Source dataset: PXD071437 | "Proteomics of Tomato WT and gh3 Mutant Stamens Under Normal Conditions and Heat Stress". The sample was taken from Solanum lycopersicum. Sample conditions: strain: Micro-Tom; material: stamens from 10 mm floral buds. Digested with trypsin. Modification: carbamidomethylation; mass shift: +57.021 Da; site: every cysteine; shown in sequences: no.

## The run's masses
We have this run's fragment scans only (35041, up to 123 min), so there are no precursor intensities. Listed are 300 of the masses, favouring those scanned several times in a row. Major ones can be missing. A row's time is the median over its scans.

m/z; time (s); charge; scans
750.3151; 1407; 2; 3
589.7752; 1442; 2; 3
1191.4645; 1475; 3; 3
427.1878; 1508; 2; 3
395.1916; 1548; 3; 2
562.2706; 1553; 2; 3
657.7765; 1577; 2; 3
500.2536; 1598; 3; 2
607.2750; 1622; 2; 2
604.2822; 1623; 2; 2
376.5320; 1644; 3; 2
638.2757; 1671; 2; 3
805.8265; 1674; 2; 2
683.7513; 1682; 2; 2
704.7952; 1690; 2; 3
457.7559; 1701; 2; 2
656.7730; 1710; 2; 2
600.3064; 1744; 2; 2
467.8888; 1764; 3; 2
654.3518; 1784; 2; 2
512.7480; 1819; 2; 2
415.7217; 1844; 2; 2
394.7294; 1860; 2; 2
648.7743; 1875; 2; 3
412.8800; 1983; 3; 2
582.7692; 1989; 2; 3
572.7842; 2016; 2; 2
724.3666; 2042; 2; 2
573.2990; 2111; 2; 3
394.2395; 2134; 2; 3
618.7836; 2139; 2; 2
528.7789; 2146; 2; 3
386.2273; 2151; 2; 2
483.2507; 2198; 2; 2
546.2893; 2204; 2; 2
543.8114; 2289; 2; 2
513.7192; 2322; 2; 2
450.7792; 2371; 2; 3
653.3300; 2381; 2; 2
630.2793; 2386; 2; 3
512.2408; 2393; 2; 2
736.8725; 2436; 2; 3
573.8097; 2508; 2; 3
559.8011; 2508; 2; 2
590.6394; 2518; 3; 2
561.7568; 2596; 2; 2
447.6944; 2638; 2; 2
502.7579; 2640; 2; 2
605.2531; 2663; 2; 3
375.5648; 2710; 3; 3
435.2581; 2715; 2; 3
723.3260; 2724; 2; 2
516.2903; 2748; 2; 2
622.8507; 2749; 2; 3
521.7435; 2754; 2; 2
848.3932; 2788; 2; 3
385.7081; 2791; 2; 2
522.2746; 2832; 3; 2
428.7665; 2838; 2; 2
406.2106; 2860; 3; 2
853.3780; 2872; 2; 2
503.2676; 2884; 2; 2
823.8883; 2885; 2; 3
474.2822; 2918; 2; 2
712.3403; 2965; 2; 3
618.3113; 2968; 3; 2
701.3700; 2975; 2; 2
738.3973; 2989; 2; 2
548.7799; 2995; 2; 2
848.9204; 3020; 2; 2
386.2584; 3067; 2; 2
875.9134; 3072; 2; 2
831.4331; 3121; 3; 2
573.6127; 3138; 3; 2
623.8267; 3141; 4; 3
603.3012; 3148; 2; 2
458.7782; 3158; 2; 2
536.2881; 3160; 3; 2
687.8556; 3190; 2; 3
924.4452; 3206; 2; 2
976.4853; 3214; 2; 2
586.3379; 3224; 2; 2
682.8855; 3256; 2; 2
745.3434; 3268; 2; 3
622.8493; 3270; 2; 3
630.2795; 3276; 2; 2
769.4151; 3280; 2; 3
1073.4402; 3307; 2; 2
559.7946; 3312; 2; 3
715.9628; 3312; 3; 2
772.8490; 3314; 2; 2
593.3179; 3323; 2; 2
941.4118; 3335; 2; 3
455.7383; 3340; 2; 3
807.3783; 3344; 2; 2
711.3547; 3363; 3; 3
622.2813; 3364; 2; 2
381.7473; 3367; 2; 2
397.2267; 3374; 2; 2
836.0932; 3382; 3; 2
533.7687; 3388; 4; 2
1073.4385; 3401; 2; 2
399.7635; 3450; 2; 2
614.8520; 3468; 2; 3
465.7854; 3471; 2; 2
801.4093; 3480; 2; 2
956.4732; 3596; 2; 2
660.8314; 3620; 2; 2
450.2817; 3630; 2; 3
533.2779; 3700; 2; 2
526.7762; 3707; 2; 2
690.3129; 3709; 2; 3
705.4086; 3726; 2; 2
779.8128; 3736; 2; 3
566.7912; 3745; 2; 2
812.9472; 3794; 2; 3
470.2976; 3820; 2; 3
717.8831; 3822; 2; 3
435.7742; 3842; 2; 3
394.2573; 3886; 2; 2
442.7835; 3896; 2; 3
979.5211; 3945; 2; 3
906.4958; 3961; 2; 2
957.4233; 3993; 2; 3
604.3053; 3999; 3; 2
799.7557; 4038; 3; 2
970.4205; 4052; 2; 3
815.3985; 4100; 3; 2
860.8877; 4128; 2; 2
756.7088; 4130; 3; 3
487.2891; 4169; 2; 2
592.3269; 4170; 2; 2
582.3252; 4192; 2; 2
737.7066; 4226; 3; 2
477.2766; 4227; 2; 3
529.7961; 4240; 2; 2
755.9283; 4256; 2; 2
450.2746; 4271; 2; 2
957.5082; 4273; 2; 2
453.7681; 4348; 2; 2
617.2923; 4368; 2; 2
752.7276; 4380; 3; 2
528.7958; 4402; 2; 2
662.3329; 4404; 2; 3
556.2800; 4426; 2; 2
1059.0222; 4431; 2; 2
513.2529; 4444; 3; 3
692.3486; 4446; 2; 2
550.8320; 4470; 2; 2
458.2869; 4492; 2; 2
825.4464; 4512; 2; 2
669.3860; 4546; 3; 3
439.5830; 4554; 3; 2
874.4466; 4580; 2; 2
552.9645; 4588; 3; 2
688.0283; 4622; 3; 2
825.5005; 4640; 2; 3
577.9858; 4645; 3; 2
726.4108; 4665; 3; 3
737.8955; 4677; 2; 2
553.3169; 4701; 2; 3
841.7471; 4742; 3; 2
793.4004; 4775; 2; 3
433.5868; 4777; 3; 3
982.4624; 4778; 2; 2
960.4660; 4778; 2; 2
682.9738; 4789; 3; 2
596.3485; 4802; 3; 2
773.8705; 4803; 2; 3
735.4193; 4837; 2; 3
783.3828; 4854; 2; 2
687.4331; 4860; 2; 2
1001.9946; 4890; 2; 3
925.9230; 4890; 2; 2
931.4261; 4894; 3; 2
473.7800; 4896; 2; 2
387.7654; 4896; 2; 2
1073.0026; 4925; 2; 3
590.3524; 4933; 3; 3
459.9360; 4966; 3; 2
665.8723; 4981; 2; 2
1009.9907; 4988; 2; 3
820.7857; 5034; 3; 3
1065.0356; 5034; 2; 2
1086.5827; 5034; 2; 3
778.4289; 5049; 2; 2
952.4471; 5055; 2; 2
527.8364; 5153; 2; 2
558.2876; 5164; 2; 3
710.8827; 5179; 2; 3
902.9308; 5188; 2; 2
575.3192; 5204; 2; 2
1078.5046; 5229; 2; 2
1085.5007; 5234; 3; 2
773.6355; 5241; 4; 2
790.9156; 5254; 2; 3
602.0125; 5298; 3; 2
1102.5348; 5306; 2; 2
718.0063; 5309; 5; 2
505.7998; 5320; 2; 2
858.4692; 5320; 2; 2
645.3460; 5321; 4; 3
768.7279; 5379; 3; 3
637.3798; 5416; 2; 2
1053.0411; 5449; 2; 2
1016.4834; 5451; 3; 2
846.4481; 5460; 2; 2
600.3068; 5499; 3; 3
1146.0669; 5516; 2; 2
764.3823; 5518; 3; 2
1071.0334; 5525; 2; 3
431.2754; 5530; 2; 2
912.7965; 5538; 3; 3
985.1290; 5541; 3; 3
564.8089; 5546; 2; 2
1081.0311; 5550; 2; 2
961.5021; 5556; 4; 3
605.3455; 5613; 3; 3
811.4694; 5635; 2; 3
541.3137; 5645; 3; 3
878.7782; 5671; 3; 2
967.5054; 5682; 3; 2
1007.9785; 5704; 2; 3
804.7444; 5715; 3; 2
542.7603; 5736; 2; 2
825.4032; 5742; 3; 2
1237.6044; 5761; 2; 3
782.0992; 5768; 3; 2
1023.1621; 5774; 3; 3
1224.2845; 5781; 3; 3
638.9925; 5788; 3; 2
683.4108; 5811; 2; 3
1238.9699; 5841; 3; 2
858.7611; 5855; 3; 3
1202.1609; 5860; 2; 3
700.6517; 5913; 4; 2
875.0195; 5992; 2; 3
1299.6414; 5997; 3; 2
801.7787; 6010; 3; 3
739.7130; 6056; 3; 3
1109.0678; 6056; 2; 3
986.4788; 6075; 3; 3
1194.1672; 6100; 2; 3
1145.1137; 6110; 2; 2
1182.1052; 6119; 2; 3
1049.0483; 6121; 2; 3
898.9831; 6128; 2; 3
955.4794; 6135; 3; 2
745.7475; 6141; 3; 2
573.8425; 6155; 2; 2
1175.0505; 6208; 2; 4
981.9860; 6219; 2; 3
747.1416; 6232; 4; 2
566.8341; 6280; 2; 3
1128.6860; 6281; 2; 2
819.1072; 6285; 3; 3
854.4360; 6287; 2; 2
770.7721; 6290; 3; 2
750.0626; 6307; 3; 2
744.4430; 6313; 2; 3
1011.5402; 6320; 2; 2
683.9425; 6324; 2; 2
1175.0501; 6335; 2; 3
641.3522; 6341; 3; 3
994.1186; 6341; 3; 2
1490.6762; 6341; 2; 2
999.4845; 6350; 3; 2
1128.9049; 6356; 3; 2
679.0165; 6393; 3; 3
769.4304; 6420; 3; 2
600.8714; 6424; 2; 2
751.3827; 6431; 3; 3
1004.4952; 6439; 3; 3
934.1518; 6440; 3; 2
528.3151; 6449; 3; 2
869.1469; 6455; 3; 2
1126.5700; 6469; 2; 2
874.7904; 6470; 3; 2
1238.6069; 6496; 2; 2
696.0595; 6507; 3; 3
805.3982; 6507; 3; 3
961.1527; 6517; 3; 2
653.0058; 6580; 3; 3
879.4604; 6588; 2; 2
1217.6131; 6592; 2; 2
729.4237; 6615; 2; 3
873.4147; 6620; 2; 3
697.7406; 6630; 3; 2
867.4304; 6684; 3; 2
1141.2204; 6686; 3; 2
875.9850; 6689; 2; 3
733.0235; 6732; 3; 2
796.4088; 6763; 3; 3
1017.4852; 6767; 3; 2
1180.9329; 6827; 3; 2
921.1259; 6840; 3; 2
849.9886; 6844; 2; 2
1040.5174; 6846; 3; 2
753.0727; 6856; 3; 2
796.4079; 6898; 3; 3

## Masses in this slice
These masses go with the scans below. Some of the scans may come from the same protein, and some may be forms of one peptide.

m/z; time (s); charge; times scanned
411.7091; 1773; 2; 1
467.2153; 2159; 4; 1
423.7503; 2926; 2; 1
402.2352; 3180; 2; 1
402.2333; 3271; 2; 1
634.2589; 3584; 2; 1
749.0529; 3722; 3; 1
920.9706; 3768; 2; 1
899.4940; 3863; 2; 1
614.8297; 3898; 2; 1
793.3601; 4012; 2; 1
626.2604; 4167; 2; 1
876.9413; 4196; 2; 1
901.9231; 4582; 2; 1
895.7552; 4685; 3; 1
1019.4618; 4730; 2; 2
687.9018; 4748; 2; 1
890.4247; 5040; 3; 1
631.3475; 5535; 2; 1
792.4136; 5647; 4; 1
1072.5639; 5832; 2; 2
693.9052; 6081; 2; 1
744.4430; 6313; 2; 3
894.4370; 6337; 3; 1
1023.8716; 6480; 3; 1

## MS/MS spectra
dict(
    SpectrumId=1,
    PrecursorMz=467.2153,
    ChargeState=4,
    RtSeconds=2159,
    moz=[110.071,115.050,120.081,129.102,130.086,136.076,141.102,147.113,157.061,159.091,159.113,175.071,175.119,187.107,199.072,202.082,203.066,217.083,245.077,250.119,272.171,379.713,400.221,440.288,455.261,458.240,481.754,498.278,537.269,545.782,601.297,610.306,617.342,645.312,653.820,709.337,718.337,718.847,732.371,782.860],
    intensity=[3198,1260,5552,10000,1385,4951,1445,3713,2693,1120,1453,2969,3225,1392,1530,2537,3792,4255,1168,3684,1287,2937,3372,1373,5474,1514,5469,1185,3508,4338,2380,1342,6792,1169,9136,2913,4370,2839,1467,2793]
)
Best match: VSDEESEQYFHSRPR
Match confidence: 99%
Also possible: -
Source protein: NAD(P)H-hydrate epimerase (LOC101258934, A0A3Q7FSS4)
Ions assigned: 653.820 y10^2+ | 120.081 imm. F | 481.754 y7^2+ | 136.076 imm. Y | 718.337 y11^2+ | 545.782 y8^2+ | 217.083 internal ES | 203.066 internal SD | 537.269 y8-17^2+ | 400.221 y6^2+ | 175.119 y1 | 110.071 imm. H | 175.071 internal SD-28 | 709.337 y11-18^2+ | 782.860 y12^2+ | 601.297 y9-18^2+ | 199.072 internal ES-18 | 159.113 a2 | 187.107 b2 | 610.306 y9^2+ | 272.171 y2 | 498.278 y4-17 | 645.312 y10-17^2+ | 245.077 internal DE

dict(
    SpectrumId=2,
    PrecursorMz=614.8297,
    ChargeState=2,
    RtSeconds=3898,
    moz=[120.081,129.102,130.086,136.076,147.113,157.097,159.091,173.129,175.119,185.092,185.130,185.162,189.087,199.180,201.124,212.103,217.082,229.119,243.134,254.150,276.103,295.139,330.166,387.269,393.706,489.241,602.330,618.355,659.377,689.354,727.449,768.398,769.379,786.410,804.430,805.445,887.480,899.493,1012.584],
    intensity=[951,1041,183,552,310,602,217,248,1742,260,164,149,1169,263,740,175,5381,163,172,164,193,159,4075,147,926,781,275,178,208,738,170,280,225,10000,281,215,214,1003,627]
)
Best match: SELLPSLGAADR
Match confidence: 99%
Also possible: -
Source protein: Transportin-1 (LOC101246483, A0A3Q7FF18)
Ions assigned: 786.410 y8 | 217.082 b2 | 330.166 b3 | 175.119 y1 | 189.087 a2 | 899.493 y9 | 393.706 y8^2+ | 489.241 y5 | 201.124 internal SL | 689.354 y7 | 1012.584 y10 | 157.097 internal PS-28 | 768.398 y8-18 | 602.330 y6 | 185.092 internal PS | 173.129 internal SL-28 | 769.379 y8-17 | 243.134 internal EL

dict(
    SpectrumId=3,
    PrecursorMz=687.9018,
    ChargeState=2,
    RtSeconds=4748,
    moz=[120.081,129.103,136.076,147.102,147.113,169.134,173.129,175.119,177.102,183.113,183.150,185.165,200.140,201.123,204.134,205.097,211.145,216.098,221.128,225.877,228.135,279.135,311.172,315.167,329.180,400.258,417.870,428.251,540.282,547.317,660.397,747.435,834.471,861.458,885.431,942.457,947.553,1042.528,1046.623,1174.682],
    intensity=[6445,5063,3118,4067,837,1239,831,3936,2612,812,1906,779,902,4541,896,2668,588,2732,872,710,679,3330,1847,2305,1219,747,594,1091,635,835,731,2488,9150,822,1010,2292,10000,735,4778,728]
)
Best match: ISQVISSLTASLR
Match confidence: 99%
Also possible: -
Source protein: Tubulin alpha chain (LOC101254013, A0A3Q7HHL0)
Ions assigned: 947.553 y9 | 834.471 y8 | 1046.623 y10 | 201.123 b2 | 175.119 y1 | 216.098 internal SQ | 747.435 y7 | 315.167 internal SQV | 311.172 b3-18 | 329.180 b3 | 428.251 b4 | 200.140 internal QV-28 | 547.317 y5 | 173.129 a2 | 183.113 b2-18 | 400.258 a4 | 660.397 y6 | 1174.682 y11 | 228.135 internal QV

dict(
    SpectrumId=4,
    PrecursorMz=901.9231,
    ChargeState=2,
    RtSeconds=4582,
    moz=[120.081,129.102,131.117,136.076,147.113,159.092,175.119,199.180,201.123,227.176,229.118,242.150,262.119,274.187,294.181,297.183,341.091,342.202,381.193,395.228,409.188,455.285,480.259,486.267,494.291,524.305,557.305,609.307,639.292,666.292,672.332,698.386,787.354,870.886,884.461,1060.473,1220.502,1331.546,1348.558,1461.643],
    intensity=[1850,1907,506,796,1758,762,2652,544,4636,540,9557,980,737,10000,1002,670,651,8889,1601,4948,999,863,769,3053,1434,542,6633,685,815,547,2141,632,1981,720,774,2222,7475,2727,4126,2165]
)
Best match: DLLLQCCLDDAPDVR
Match confidence: 99%
Also possible: -
Source protein: Transportin-1 (LOC101246483, A0A3Q7FF18)
Ions assigned: 274.187 y2 | 229.118 b2 | 342.202 b3 | 1220.502 y10 | 557.305 y5 | 201.123 a2 | 1348.558 y11 | 486.267 y4 | 1331.546 y11-17 | 175.119 y1 | 1060.473 y9 | 1461.643 y12 | 672.332 y6 | 787.354 y7 | 242.150 internal LQ | 455.285 b4 | 199.180 internal LL-28 | 227.176 internal LL

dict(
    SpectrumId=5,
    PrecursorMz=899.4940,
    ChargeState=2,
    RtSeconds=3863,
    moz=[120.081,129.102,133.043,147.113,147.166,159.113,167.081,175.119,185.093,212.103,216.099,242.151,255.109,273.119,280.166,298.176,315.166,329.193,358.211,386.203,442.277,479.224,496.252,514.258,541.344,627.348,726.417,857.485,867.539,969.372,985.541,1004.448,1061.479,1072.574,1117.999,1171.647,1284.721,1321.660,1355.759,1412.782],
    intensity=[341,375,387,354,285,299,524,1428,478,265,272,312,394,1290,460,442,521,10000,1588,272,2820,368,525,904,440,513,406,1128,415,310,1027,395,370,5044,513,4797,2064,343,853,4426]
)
Best match: GSQIGAIVSQQSTVIPGR
Match confidence: 99%
Also possible: -
Source protein: NAD(P)H-hydrate epimerase (LOC101258934, A0A3Q7FSS4)
Ions assigned: 329.193 y3 | 1072.574 y10 | 1171.647 y11 | 1412.782 y14 | 442.277 y4 | 1284.721 y12 | 175.119 y1 | 273.119 b3 | 857.485 y8 | 985.541 y9 | 514.258 b6 | 1355.759 y13 | 496.252 b6-18 | 315.166 internal VSQ | 627.348 b7 | 541.344 y5 | 726.417 b8 | 255.109 b3-18 | 242.151 internal QI | 386.203 b4 | 216.099 internal SQ

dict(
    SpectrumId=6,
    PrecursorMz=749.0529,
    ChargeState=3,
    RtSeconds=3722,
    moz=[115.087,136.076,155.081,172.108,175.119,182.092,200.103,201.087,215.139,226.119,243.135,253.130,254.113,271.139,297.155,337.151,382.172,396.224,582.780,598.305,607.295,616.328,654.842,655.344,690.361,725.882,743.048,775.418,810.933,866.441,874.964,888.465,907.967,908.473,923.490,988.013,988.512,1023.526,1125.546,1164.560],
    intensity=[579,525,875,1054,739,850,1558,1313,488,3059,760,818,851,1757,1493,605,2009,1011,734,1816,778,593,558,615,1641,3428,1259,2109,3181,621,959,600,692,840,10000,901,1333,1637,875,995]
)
Best match: no confident match

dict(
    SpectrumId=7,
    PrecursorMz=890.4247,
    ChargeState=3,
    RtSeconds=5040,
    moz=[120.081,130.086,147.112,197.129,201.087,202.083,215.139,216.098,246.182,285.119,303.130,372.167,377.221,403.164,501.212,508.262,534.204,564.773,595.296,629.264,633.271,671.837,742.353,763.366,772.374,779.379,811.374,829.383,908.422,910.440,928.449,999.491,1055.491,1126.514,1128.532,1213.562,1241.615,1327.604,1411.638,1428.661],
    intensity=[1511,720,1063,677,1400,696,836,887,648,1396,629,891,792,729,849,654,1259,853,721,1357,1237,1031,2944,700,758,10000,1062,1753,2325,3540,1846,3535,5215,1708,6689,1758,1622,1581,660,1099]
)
Best match: AYHEQLSVAEITNSAFEPSSMMVK
Match confidence: 99%
Also possible: -
Source protein: Tubulin alpha chain (LOC101254013, A0A3Q7HHL0)
Ions assigned: 779.379 y7 | 1128.532 b10 | 1055.491 y9 | 910.440 b8-18 | 999.491 b9 | 742.353 b6 | 908.422 y8 | 928.449 b8 | 1213.562 y11 | 829.383 b7 | 1241.615 b11 | 1327.604 y12 | 120.081 imm. F | 201.087 internal AE | 285.119 internal TNS-18 | 629.264 b5 | 534.204 internal PSSMM | 633.271 internal PSSMMV | 1428.661 y13 | 147.112 y1 | 811.374 b7-18 | 671.837 b12^2+ | 372.167 b3 | 216.098 internal TN | 564.773 b10^2+ | 501.212 b4 | 215.139 internal IT | 377.221 y3 | 772.374 b14^2+ | 403.164 internal PSSM | 595.296 y5 | 130.086 y1-17 | 763.366 b14-18^2+ | 202.083 internal NS | 197.129 internal IT-18 | 1411.638 y13-17 | 508.262 y4 | 246.182 y2 | 303.130 internal TNS

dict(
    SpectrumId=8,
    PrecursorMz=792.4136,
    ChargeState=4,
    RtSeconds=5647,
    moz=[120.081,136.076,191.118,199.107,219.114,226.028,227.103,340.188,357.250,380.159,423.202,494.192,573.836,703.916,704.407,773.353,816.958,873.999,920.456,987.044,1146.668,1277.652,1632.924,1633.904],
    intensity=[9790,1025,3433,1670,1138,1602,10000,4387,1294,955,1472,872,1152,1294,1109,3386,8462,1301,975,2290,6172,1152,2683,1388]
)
Best match: AFFGPPSSFEQPEIPELFPDHVVNKPIK
Match confidence: 60%
Also possible: -
Source protein: Cellulose synthase (UDP-forming) (A0A3Q7HWX2), if the peptide is right
Ions assigned: 227.103 internal PE | 120.081 imm. F | 816.958 y14^2+ | 1146.668 y10 | 340.188 internal PEI | 191.118 a2 | 773.353 b8-18 | 1632.924 y14 | 199.107 internal PE-28 | 423.202 b4 | 357.250 y3 | 703.916 y12^2+ | 573.836 y10^2+ | 219.114 b2

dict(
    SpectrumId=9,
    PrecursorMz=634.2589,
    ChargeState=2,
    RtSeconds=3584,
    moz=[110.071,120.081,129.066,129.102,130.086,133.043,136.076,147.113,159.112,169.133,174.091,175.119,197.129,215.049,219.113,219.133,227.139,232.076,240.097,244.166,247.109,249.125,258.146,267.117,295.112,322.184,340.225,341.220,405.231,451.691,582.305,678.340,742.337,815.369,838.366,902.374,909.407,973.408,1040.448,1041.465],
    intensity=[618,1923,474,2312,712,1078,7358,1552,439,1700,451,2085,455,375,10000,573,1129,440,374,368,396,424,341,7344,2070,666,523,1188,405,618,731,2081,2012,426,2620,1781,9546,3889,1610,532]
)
Best match: YMACCLM[Oxidation]FR
Match confidence: 85%
Also possible: YMACCLMYR (10%)
Source protein: Tubulin alpha chain (LOC101254013, A0A3Q7HHL0)
Ions assigned (best match): 909.407 y7-64 | 136.076 imm. Y | 267.117 a2 | 973.408 y7 | 838.366 y6-64 | 175.119 y1 | 678.340 y5-64 | 295.112 b2 | 742.337 y5 | 120.081 imm. F | 902.374 y6 | 1040.448 y8-64 | 133.043 imm. C(cam) | 582.305 y4 | 322.184 y2 | 451.691 y6^2+ | 232.076 internal AC

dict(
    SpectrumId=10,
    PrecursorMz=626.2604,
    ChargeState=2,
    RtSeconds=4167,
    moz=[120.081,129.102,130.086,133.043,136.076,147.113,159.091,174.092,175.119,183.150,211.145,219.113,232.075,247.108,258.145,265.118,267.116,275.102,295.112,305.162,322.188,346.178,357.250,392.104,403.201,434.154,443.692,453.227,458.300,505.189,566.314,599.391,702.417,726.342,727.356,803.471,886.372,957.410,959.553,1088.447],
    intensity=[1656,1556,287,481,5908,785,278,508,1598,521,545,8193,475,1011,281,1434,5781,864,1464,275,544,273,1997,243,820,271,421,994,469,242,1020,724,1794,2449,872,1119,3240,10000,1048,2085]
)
Relative to scan 9, the neutral mass is about 16.00 Da lighter. The peaks in common include scan 9's b2, y1 and y2. Moved by the same mass, divided by the ion's charge: scan 9's y4 to 566.314, y5 to 726.342, y6 to 886.372, y6^2+ to 443.692, y7 to 957.410.
Best match: YMACCLMFR
Match confidence: 99%
Also possible: -
Source protein: Tubulin alpha chain (LOC101254013, A0A3Q7HHL0)
Ions assigned: 957.410 y7 | 136.076 imm. Y | 267.116 a2 | 886.372 y6 | 726.342 y5 | 1088.447 y8 | 120.081 imm. F | 175.119 y1 | 295.112 b2 | 566.314 y4 | 453.227 y3 | 322.188 y2 | 133.043 imm. C(cam) | 232.075 internal AC | 443.692 y6^2+ | 305.162 y2-17 | 434.154 internal CCL | 392.104 internal ACC | 505.189 internal ACCL

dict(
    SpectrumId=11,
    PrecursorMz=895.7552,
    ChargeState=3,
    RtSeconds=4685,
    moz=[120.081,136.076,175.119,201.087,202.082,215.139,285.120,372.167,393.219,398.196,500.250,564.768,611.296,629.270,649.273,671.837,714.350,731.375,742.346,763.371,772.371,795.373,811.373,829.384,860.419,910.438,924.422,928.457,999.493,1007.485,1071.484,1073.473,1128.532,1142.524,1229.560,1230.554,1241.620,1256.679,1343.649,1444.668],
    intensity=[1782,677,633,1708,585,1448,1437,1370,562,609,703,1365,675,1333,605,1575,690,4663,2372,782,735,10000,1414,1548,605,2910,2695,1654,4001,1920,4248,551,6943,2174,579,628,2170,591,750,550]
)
Against scan 7, this peptide measures about 15.99 Da heavier. Shared peaks include scan 7's b7, b8, b9, b10, b10^2+, b11, b12^2+ and b14^2+. Moved by the same mass: scan 7's y3 to 393.219, y5 to 611.296, y7 to 795.373, y8 to 924.422, y9 to 1071.484.
Best match: AYHEQLSVAEITNSAFEPSSMM[Oxidation]VK
Match confidence: 90%
Also possible: AYHEQLSVAEITNSAFEPSSM[Oxidation]MVK (5%)
Source protein: Tubulin alpha chain (LOC101254013, A0A3Q7HHL0)
Ions assigned (best match): 795.373 y7 | 1128.532 b10 | 731.375 y7-64 | 1071.484 y9 | 999.493 b9 | 910.438 b8-18 | 924.422 y8 | 742.346 b6 | 1142.524 y10 | 1241.620 b11 | 1007.485 y9-64 | 120.081 imm. F | 201.087 internal AE | 928.457 b8 | 671.837 b12^2+ | 829.384 b7 | 215.139 internal IT | 811.373 b7-18 | 372.167 b3 | 564.768 b10^2+ | 629.270 b5 | 763.371 b14-18^2+ | 772.371 b14^2+ | 500.250 b9^2+ | 136.076 imm. Y | 611.296 y5 | 1230.554 y11 iso1 | 398.196 y7^2+ | 649.273 internal PSSMM[Oxidation]V | 860.419 y8-64 | 202.082 internal NS | 1229.560 y11 | 393.219 y3 | 1444.668 y13

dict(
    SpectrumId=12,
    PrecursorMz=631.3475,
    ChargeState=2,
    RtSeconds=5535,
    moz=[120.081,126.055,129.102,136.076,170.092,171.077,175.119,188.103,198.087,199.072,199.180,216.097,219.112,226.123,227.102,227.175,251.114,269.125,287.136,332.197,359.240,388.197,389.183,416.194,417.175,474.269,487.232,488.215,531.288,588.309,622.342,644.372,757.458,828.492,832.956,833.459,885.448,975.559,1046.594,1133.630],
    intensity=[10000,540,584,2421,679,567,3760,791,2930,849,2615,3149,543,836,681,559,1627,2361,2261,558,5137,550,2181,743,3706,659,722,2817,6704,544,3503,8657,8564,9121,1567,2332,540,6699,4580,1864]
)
Best match: QSAFALLGDLAR
Match confidence: 99%
Also possible: -
Source protein: Transportin-1 (LOC101246483, A0A3Q7FF18)
Ions assigned: 120.081 imm. F | 828.492 y8 | 644.372 y6 | 757.458 y7 | 531.288 y5 | 975.559 y9 | 359.240 y3 | 1046.594 y10 | 175.119 y1 | 417.175 b4-17 | 622.342 precursor-18^2+ | 216.097 b2 | 198.087 b2-18 | 488.215 b5-17 | 199.180 internal LL-28 | 269.125 b3-18 | 287.136 b3 | 1133.630 y11 | 199.072 b2-17 | 188.103 a2 | 416.194 b4-18 | 487.232 b5-18 | 474.269 y4 | 227.175 internal LL | 332.197 internal FAL | 219.112 internal AF | 885.448 b9-18

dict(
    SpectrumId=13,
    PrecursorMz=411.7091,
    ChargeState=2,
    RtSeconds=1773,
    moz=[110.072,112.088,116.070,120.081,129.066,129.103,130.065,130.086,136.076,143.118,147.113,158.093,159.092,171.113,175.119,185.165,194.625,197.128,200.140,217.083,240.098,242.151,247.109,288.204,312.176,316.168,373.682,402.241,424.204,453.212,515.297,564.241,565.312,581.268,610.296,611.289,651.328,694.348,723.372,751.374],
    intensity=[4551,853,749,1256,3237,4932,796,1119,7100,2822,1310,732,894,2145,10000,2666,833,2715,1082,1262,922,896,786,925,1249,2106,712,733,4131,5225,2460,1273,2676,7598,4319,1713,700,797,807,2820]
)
Best match: AGLQYDR
Match confidence: 98%
Also possible: -
Source protein: Transportin-1 (LOC101246483, A0A3Q7FF18)
Ions assigned: 175.119 y1 | 581.268 y4 | 136.076 imm. Y | 453.212 y3 | 129.066 b2 | 143.118 internal GL-28 | 751.374 y6 | 171.113 internal GL | 564.241 y4-17 | 242.151 b3 | 112.088 imm. R-17 | 694.348 y5 | 158.093 y1-17

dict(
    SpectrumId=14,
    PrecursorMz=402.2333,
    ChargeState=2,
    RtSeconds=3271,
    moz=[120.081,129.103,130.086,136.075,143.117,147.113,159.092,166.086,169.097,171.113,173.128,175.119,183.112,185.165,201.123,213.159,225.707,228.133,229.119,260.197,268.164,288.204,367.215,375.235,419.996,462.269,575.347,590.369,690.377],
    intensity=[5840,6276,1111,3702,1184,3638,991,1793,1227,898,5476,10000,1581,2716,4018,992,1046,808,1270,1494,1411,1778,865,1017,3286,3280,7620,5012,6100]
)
Best match: IDISSLR
Match confidence: 95%
Also possible: -
Source protein: NAD(P)H-hydrate epimerase (LOC101258934, A0A3Q7FSS4)
Ions assigned: 175.119 y1 | 575.347 y5 | 690.377 y6 | 201.123 a2 | 462.269 y4 | 288.204 y2 | 229.119 b2 | 375.235 y3

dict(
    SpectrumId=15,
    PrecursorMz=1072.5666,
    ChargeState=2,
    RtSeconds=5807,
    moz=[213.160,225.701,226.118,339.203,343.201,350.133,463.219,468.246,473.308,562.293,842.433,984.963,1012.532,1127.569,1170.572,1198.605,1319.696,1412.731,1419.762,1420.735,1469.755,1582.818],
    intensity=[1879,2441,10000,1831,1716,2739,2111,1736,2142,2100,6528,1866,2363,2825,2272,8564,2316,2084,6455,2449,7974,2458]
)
Best match: IVYDAIGTLADAVGGELNQPK
Match confidence: 90%
Also possible: -
Source protein: Transportin-1 (LOC101246483, A0A3Q7FF18)
Ions assigned: 226.118 internal QP | 1198.605 y12 | 1469.755 y15 | 842.433 y8 | 1127.569 y11 | 350.133 internal YDA | 1582.818 y16 | 1012.532 y10 | 463.219 internal YDAI | 562.293 b5 | 1412.731 y14 | 213.160 b2

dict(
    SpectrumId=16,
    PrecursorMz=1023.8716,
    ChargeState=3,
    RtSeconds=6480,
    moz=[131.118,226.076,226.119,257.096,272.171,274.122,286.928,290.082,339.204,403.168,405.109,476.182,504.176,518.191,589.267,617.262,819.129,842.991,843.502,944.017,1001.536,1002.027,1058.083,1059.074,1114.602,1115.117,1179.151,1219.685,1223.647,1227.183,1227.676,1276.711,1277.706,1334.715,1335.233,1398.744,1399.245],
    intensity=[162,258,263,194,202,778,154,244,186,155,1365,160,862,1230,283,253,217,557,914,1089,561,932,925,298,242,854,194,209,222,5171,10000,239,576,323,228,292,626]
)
Best match: ICEDVPQLLDSDISGLSERPITVFLPR
Match confidence: 90%
Also possible: -
Source protein: Transportin-1 (LOC101246483, A0A3Q7FF18)
Ions assigned: 1227.676 y22^2+ iso1 | 1227.183 y22^2+ | 405.109 internal CED | 518.191 b4 | 944.017 y17^2+ | 1058.083 y19^2+ | 504.176 internal CEDV | 274.122 b2 | 1399.245 y25^2+ iso1 | 1001.536 y18^2+ | 842.991 y15^2+ | 1398.744 y25^2+ | 589.267 a5 | 617.262 b5 | 1276.711 y23^2+ | 272.171 y2 | 339.204 internal PQL | 403.168 b3

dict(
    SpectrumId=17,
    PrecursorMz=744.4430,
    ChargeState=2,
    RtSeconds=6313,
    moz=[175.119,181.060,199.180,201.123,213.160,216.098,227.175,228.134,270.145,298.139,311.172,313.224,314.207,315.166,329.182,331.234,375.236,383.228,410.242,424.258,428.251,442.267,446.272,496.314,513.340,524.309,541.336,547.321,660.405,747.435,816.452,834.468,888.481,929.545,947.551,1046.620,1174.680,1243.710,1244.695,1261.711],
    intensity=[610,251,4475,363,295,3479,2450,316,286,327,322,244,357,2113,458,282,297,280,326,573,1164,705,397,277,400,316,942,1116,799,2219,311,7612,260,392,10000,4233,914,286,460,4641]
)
Relative to scan 3, this peptide measures about 113.08 Da heavier. The peaks in common include scan 3's y1, y5, y6, y7, y8, y9, y10 and y11. Shifted by that mass: that scan's b2 to 314.207 (b3 here), b3 to 442.267 (b4 here), b4 to 541.336 (b5 here).
Best match: LISQVISSLTASLR
Match confidence: 99%
Also possible: -
Source protein: Tubulin alpha chain (LOC101254013, A0A3Q7HHL0)
Ions assigned: 947.551 y9 | 834.468 y8 | 1261.711 y12 | 199.180 a2 | 1046.620 y10 | 216.098 internal SQ | 227.175 b2 | 747.435 y7 | 315.166 internal SQV | 428.251 internal ISQV | 547.321 y5 | 541.336 b5 | 1174.680 y11 | 660.405 y6 | 442.267 b4 | 175.119 y1 | 424.258 b4-18 | 1244.695 y12-17 | 329.182 internal ISQ | 513.340 a5 | 446.272 y4 | 929.545 y9-18 | 201.123 internal IS | 314.207 b3 | 311.172 internal ISQ-18 | 228.134 internal QV | 524.309 b5-17 | 816.452 y8-18 | 375.236 y3 | 213.160 internal VI | 1243.710 y12-18

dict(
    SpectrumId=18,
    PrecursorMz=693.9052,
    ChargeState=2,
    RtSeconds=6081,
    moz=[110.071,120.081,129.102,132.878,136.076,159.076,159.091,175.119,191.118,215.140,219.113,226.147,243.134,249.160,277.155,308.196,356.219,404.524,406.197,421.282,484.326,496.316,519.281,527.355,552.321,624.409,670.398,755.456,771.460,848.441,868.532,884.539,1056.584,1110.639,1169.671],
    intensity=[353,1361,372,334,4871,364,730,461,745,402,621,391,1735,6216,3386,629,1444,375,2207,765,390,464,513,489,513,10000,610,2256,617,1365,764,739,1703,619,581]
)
Best match: YLEILMPPLIGK
Match confidence: 99%
Also possible: -
Source protein: Transportin-1 (LOC101246483, A0A3Q7FF18)
Ions assigned: 624.409 y6 | 249.160 a2 | 136.076 imm. Y | 277.155 b2 | 406.197 b3 | 243.134 internal LE | 356.219 internal LEI | 421.282 internal PPLI | 868.532 y8 | 308.196 internal PPL | 519.281 b4 | 527.355 y5 | 215.140 internal LE-28 | 129.102 y1-18

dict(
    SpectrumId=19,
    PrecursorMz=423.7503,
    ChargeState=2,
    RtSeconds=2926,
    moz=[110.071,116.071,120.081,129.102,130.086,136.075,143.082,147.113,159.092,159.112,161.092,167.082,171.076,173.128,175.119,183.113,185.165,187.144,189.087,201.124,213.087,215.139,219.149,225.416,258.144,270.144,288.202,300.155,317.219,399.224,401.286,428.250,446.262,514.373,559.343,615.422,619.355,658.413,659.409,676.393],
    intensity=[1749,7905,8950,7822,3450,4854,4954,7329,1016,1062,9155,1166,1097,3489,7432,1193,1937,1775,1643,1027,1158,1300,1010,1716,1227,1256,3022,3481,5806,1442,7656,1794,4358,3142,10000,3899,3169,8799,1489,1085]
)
Best match: no reliable match

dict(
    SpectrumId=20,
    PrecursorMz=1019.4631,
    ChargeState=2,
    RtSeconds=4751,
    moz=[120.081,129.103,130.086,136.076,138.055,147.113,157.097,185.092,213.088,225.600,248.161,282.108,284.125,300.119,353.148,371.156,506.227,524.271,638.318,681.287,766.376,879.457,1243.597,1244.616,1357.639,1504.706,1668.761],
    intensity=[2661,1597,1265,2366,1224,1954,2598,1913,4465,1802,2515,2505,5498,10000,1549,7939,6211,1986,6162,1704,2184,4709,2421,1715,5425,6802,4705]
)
Best match: SPDAYFNSNYLQNFETK
Match confidence: 99%
Also possible: -
Source protein: Cellulose synthase (UDP-forming) (A0A3Q7HWX2)
Ions assigned: 300.119 b3 | 371.156 b4 | 1504.706 y12 | 638.318 y5 | 284.125 internal PDA | 1357.639 y11 | 879.457 y7 | 213.088 internal PD | 120.081 imm. F | 157.097 a2 | 248.161 y2 | 282.108 b3-18 | 1243.597 y10 | 136.076 imm. Y | 766.376 y6 | 524.271 y4 | 147.113 y1 | 185.092 b2 | 681.287 b6 | 129.103 y1-18 | 353.148 b4-18 | 130.086 y1-17

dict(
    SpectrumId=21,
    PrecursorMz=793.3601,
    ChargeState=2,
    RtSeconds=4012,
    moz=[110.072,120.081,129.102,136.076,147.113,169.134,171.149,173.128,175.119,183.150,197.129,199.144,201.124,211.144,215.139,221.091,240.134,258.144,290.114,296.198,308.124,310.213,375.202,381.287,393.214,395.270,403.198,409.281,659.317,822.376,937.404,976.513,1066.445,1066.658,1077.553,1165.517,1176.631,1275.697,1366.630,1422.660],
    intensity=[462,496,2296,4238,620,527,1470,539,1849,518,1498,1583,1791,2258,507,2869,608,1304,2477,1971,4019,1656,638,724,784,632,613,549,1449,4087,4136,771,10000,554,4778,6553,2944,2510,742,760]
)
Best match: YGSLVEDYYTGYR
Match confidence: 99%
Also possible: -
Source protein: Cellulose synthase (UDP-forming) (A0A3Q7HWX2)
Ions assigned: 1066.445 y8 | 1165.517 y9 | 136.076 imm. Y | 937.404 y7 | 822.376 y6 | 308.124 b3 | 221.091 b2 | 290.114 b3-18 | 175.119 y1 | 201.124 internal SL | 659.317 y5 | 258.144 internal GSL | 1422.660 y12 | 403.198 b4-18 | 240.134 internal GSL-18 | 173.128 internal SL-28

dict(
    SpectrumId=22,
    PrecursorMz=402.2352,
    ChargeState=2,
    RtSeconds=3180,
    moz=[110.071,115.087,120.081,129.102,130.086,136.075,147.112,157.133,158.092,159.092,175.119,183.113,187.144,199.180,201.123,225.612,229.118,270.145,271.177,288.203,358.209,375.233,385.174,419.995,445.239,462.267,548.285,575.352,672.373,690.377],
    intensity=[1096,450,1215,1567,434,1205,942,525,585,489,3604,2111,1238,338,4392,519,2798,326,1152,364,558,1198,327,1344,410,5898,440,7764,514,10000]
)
Same precursor as scan 14, but 2 min earlier. Recurring here: that scan's b2, y1, y2, y3, y4, y5 and y6.
Best match: IDISSLR
Match confidence: 95%
Also possible: -
Source protein: NAD(P)H-hydrate epimerase (LOC101258934, A0A3Q7FSS4)
Ions assigned: 690.377 y6 | 575.352 y5 | 462.267 y4 | 201.123 a2 | 175.119 y1 | 229.118 b2 | 375.233 y3 | 271.177 y2-17 | 158.092 y1-17 | 358.209 y3-17 | 672.373 y6-18 | 445.239 y4-17 | 288.203 y2

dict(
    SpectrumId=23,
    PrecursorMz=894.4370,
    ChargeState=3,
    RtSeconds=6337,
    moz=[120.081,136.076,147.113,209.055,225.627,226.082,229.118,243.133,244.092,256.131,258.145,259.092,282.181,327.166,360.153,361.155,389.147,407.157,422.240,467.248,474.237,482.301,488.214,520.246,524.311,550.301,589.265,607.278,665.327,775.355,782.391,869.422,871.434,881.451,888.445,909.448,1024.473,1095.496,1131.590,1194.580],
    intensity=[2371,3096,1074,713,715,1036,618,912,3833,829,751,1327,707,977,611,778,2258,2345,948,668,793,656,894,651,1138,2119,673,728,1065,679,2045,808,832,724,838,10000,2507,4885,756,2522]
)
Best match: ENYISPALLEEEVVADPFDQFQK
Match confidence: 99%
Also possible: -
Source protein: NAD(P)H-hydrate epimerase (LOC101258934, A0A3Q7FSS4)
Ions assigned: 909.448 y7 | 244.092 b2 | 136.076 imm. Y | 1194.580 y10 | 1024.473 y8 | 120.081 imm. F | 407.157 b3 | 389.147 b3-18 | 550.301 y4 | 259.092 internal EE | 524.311 internal PALLE | 147.113 y1 | 665.327 y5 | 226.082 b2-18 | 422.240 y3 | 243.133 internal LE | 488.214 internal PFDQ | 888.445 b8 | 256.131 internal SPA | 258.145 y2-17 | 607.278 b5 | 282.181 internal PAL | 775.355 b7 | 589.265 b5-18 | 520.246 b4 | 229.118 internal EV | 360.153 internal DPF

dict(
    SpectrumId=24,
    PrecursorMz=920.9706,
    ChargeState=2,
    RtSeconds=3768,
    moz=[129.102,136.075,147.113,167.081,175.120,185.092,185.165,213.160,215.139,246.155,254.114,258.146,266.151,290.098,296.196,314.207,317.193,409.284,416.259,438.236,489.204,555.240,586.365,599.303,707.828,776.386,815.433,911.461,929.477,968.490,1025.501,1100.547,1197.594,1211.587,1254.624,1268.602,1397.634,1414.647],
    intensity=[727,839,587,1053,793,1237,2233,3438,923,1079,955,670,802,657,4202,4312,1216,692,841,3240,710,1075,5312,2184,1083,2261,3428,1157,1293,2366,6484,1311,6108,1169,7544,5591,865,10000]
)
Best match: VLTICGPGNNGGDGLVAAR
Match confidence: 99%
Also possible: -
Source protein: NAD(P)H-hydrate epimerase (LOC101258934, A0A3Q7FSS4)
Ions assigned: 1414.647 y15 | 1254.624 y14 | 1025.501 y11-18 | 1197.594 y13 | 586.365 y6 | 314.207 b3 | 296.196 b3-18 | 213.160 b2 | 815.433 y9 | 185.165 a2 | 599.303 y13^2+ | 1100.547 y12 | 929.477 y10 | 317.193 y3 | 911.461 y10-18 | 707.828 y15^2+ | 246.155 y2 | 215.139 internal LT | 1397.634 y15-17 | 416.259 y4 | 175.120 y1 | 409.284 b4-18
Probable second peptide in the scan: SDSPSVGWGGPGGYVYQK/2 at m/z 920.93, with 147.113 y1 | 290.098 b3 | 438.236 y3 | 1211.587 y11 | 1268.602 y12

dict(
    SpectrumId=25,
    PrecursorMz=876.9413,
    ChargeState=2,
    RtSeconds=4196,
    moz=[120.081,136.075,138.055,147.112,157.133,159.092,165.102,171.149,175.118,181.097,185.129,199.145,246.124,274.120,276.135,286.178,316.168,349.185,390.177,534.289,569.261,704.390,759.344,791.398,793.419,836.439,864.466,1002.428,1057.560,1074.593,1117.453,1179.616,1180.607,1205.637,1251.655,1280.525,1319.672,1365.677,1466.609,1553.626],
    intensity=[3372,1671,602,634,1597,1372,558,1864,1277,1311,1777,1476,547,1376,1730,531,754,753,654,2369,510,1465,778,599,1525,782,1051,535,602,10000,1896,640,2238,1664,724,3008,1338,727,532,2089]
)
Best match: SAFQNMPLANQQYIK
Match confidence: 90%
Also possible: -
Source protein: Transportin-1 (LOC101246483, A0A3Q7FF18)
Ions assigned: 1074.593 y9 | 120.081 imm. F | 534.289 y4-17 | 185.129 internal LA | 276.135 internal FQ | 136.075 imm. Y | 1205.637 y10 | 157.133 internal LA-28 | 793.419 y6 | 1319.672 y11 | 864.466 y7 | 390.177 internal FQN | 147.112 y1 | 1057.560 y9-17

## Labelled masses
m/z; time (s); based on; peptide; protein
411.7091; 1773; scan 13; AGLQYDR; Transportin-1 (A0A3Q7FF18)
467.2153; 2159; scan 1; VSDEESEQYFHSRPR; NAD(P)H-hydrate epimerase (A0A3Q7FSS4)
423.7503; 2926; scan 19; no label; -
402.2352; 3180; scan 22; IDISSLR; NAD(P)H-hydrate epimerase (A0A3Q7FSS4)
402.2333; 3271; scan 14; IDISSLR; NAD(P)H-hydrate epimerase (A0A3Q7FSS4)
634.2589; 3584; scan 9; YMACCLM[Oxidation]FR; Tubulin alpha chain (A0A3Q7HHL0)
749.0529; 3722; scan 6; no label; -
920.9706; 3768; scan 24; VLTICGPGNNGGDGLVAAR; NAD(P)H-hydrate epimerase (A0A3Q7FSS4)
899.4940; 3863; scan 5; GSQIGAIVSQQSTVIPGR; NAD(P)H-hydrate epimerase (A0A3Q7FSS4)
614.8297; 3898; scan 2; SELLPSLGAADR; Transportin-1 (A0A3Q7FF18)
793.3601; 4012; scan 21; YGSLVEDYYTGYR; Cellulose synthase (UDP-forming) (A0A3Q7HWX2)
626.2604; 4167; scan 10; YMACCLMFR; Tubulin alpha chain (A0A3Q7HHL0)
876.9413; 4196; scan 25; SAFQNMPLANQQYIK; Transportin-1 (A0A3Q7FF18)
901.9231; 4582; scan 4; DLLLQCCLDDAPDVR; Transportin-1 (A0A3Q7FF18)
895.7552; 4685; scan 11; AYHEQLSVAEITNSAFEPSSMM[Oxidation]VK (site uncertain); Tubulin alpha chain (A0A3Q7HHL0)
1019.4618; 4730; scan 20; SPDAYFNSNYLQNFETK; Cellulose synthase (UDP-forming) (A0A3Q7HWX2)
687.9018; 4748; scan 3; ISQVISSLTASLR; Tubulin alpha chain (A0A3Q7HHL0)
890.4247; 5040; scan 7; AYHEQLSVAEITNSAFEPSSMMVK; Tubulin alpha chain (A0A3Q7HHL0)
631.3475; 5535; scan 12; QSAFALLGDLAR; Transportin-1 (A0A3Q7FF18)
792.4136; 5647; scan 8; AFFGPPSSFEQPEIPELFPDHVVNKPIK (uncertain); Cellulose synthase (UDP-forming) (A0A3Q7HWX2), if the peptide is right
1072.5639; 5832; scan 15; IVYDAIGTLADAVGGELNQPK; Transportin-1 (A0A3Q7FF18)
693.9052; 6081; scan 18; YLEILMPPLIGK; Transportin-1 (A0A3Q7FF18)
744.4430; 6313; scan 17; LISQVISSLTASLR; Tubulin alpha chain (A0A3Q7HHL0)
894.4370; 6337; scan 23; ENYISPALLEEEVVADPFDQFQK; NAD(P)H-hydrate epimerase (A0A3Q7FSS4)
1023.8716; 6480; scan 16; ICEDVPQLLDSDISGLSERPITVFLPR; Transportin-1 (A0A3Q7FF18)

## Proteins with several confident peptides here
- Scans 1, 5, 14, 22, 23 and 24: 5 peptides of NAD(P)H-hydrate epimerase (LOC101258934, A0A3Q7FSS4). These scans cover residues 122-140, 314-343 and 427-459 of its 529 residues.
- Scans 2, 4, 12, 13, 15, 16, 18 and 25: 8 peptides of Transportin-1 (LOC101246483, A0A3Q7FF18). These scans cover residues 79-105, 156-182, 537-569, 626-632 and 664-690 of its 890 residues.
- Scans 3, 7, 9, 10, 11 and 17: 4 peptides of Tubulin alpha chain (LOC101254013, A0A3Q7HHL0). These scans cover residues 230-243, 281-304 and 312-320 of its 451 residues.
- Scans 20 and 21: 2 peptides of Cellulose synthase (UDP-forming) (A0A3Q7HWX2). These scans cover residues 195-211 and 460-472 of its 2037 residues. Scan 8 may belong here too.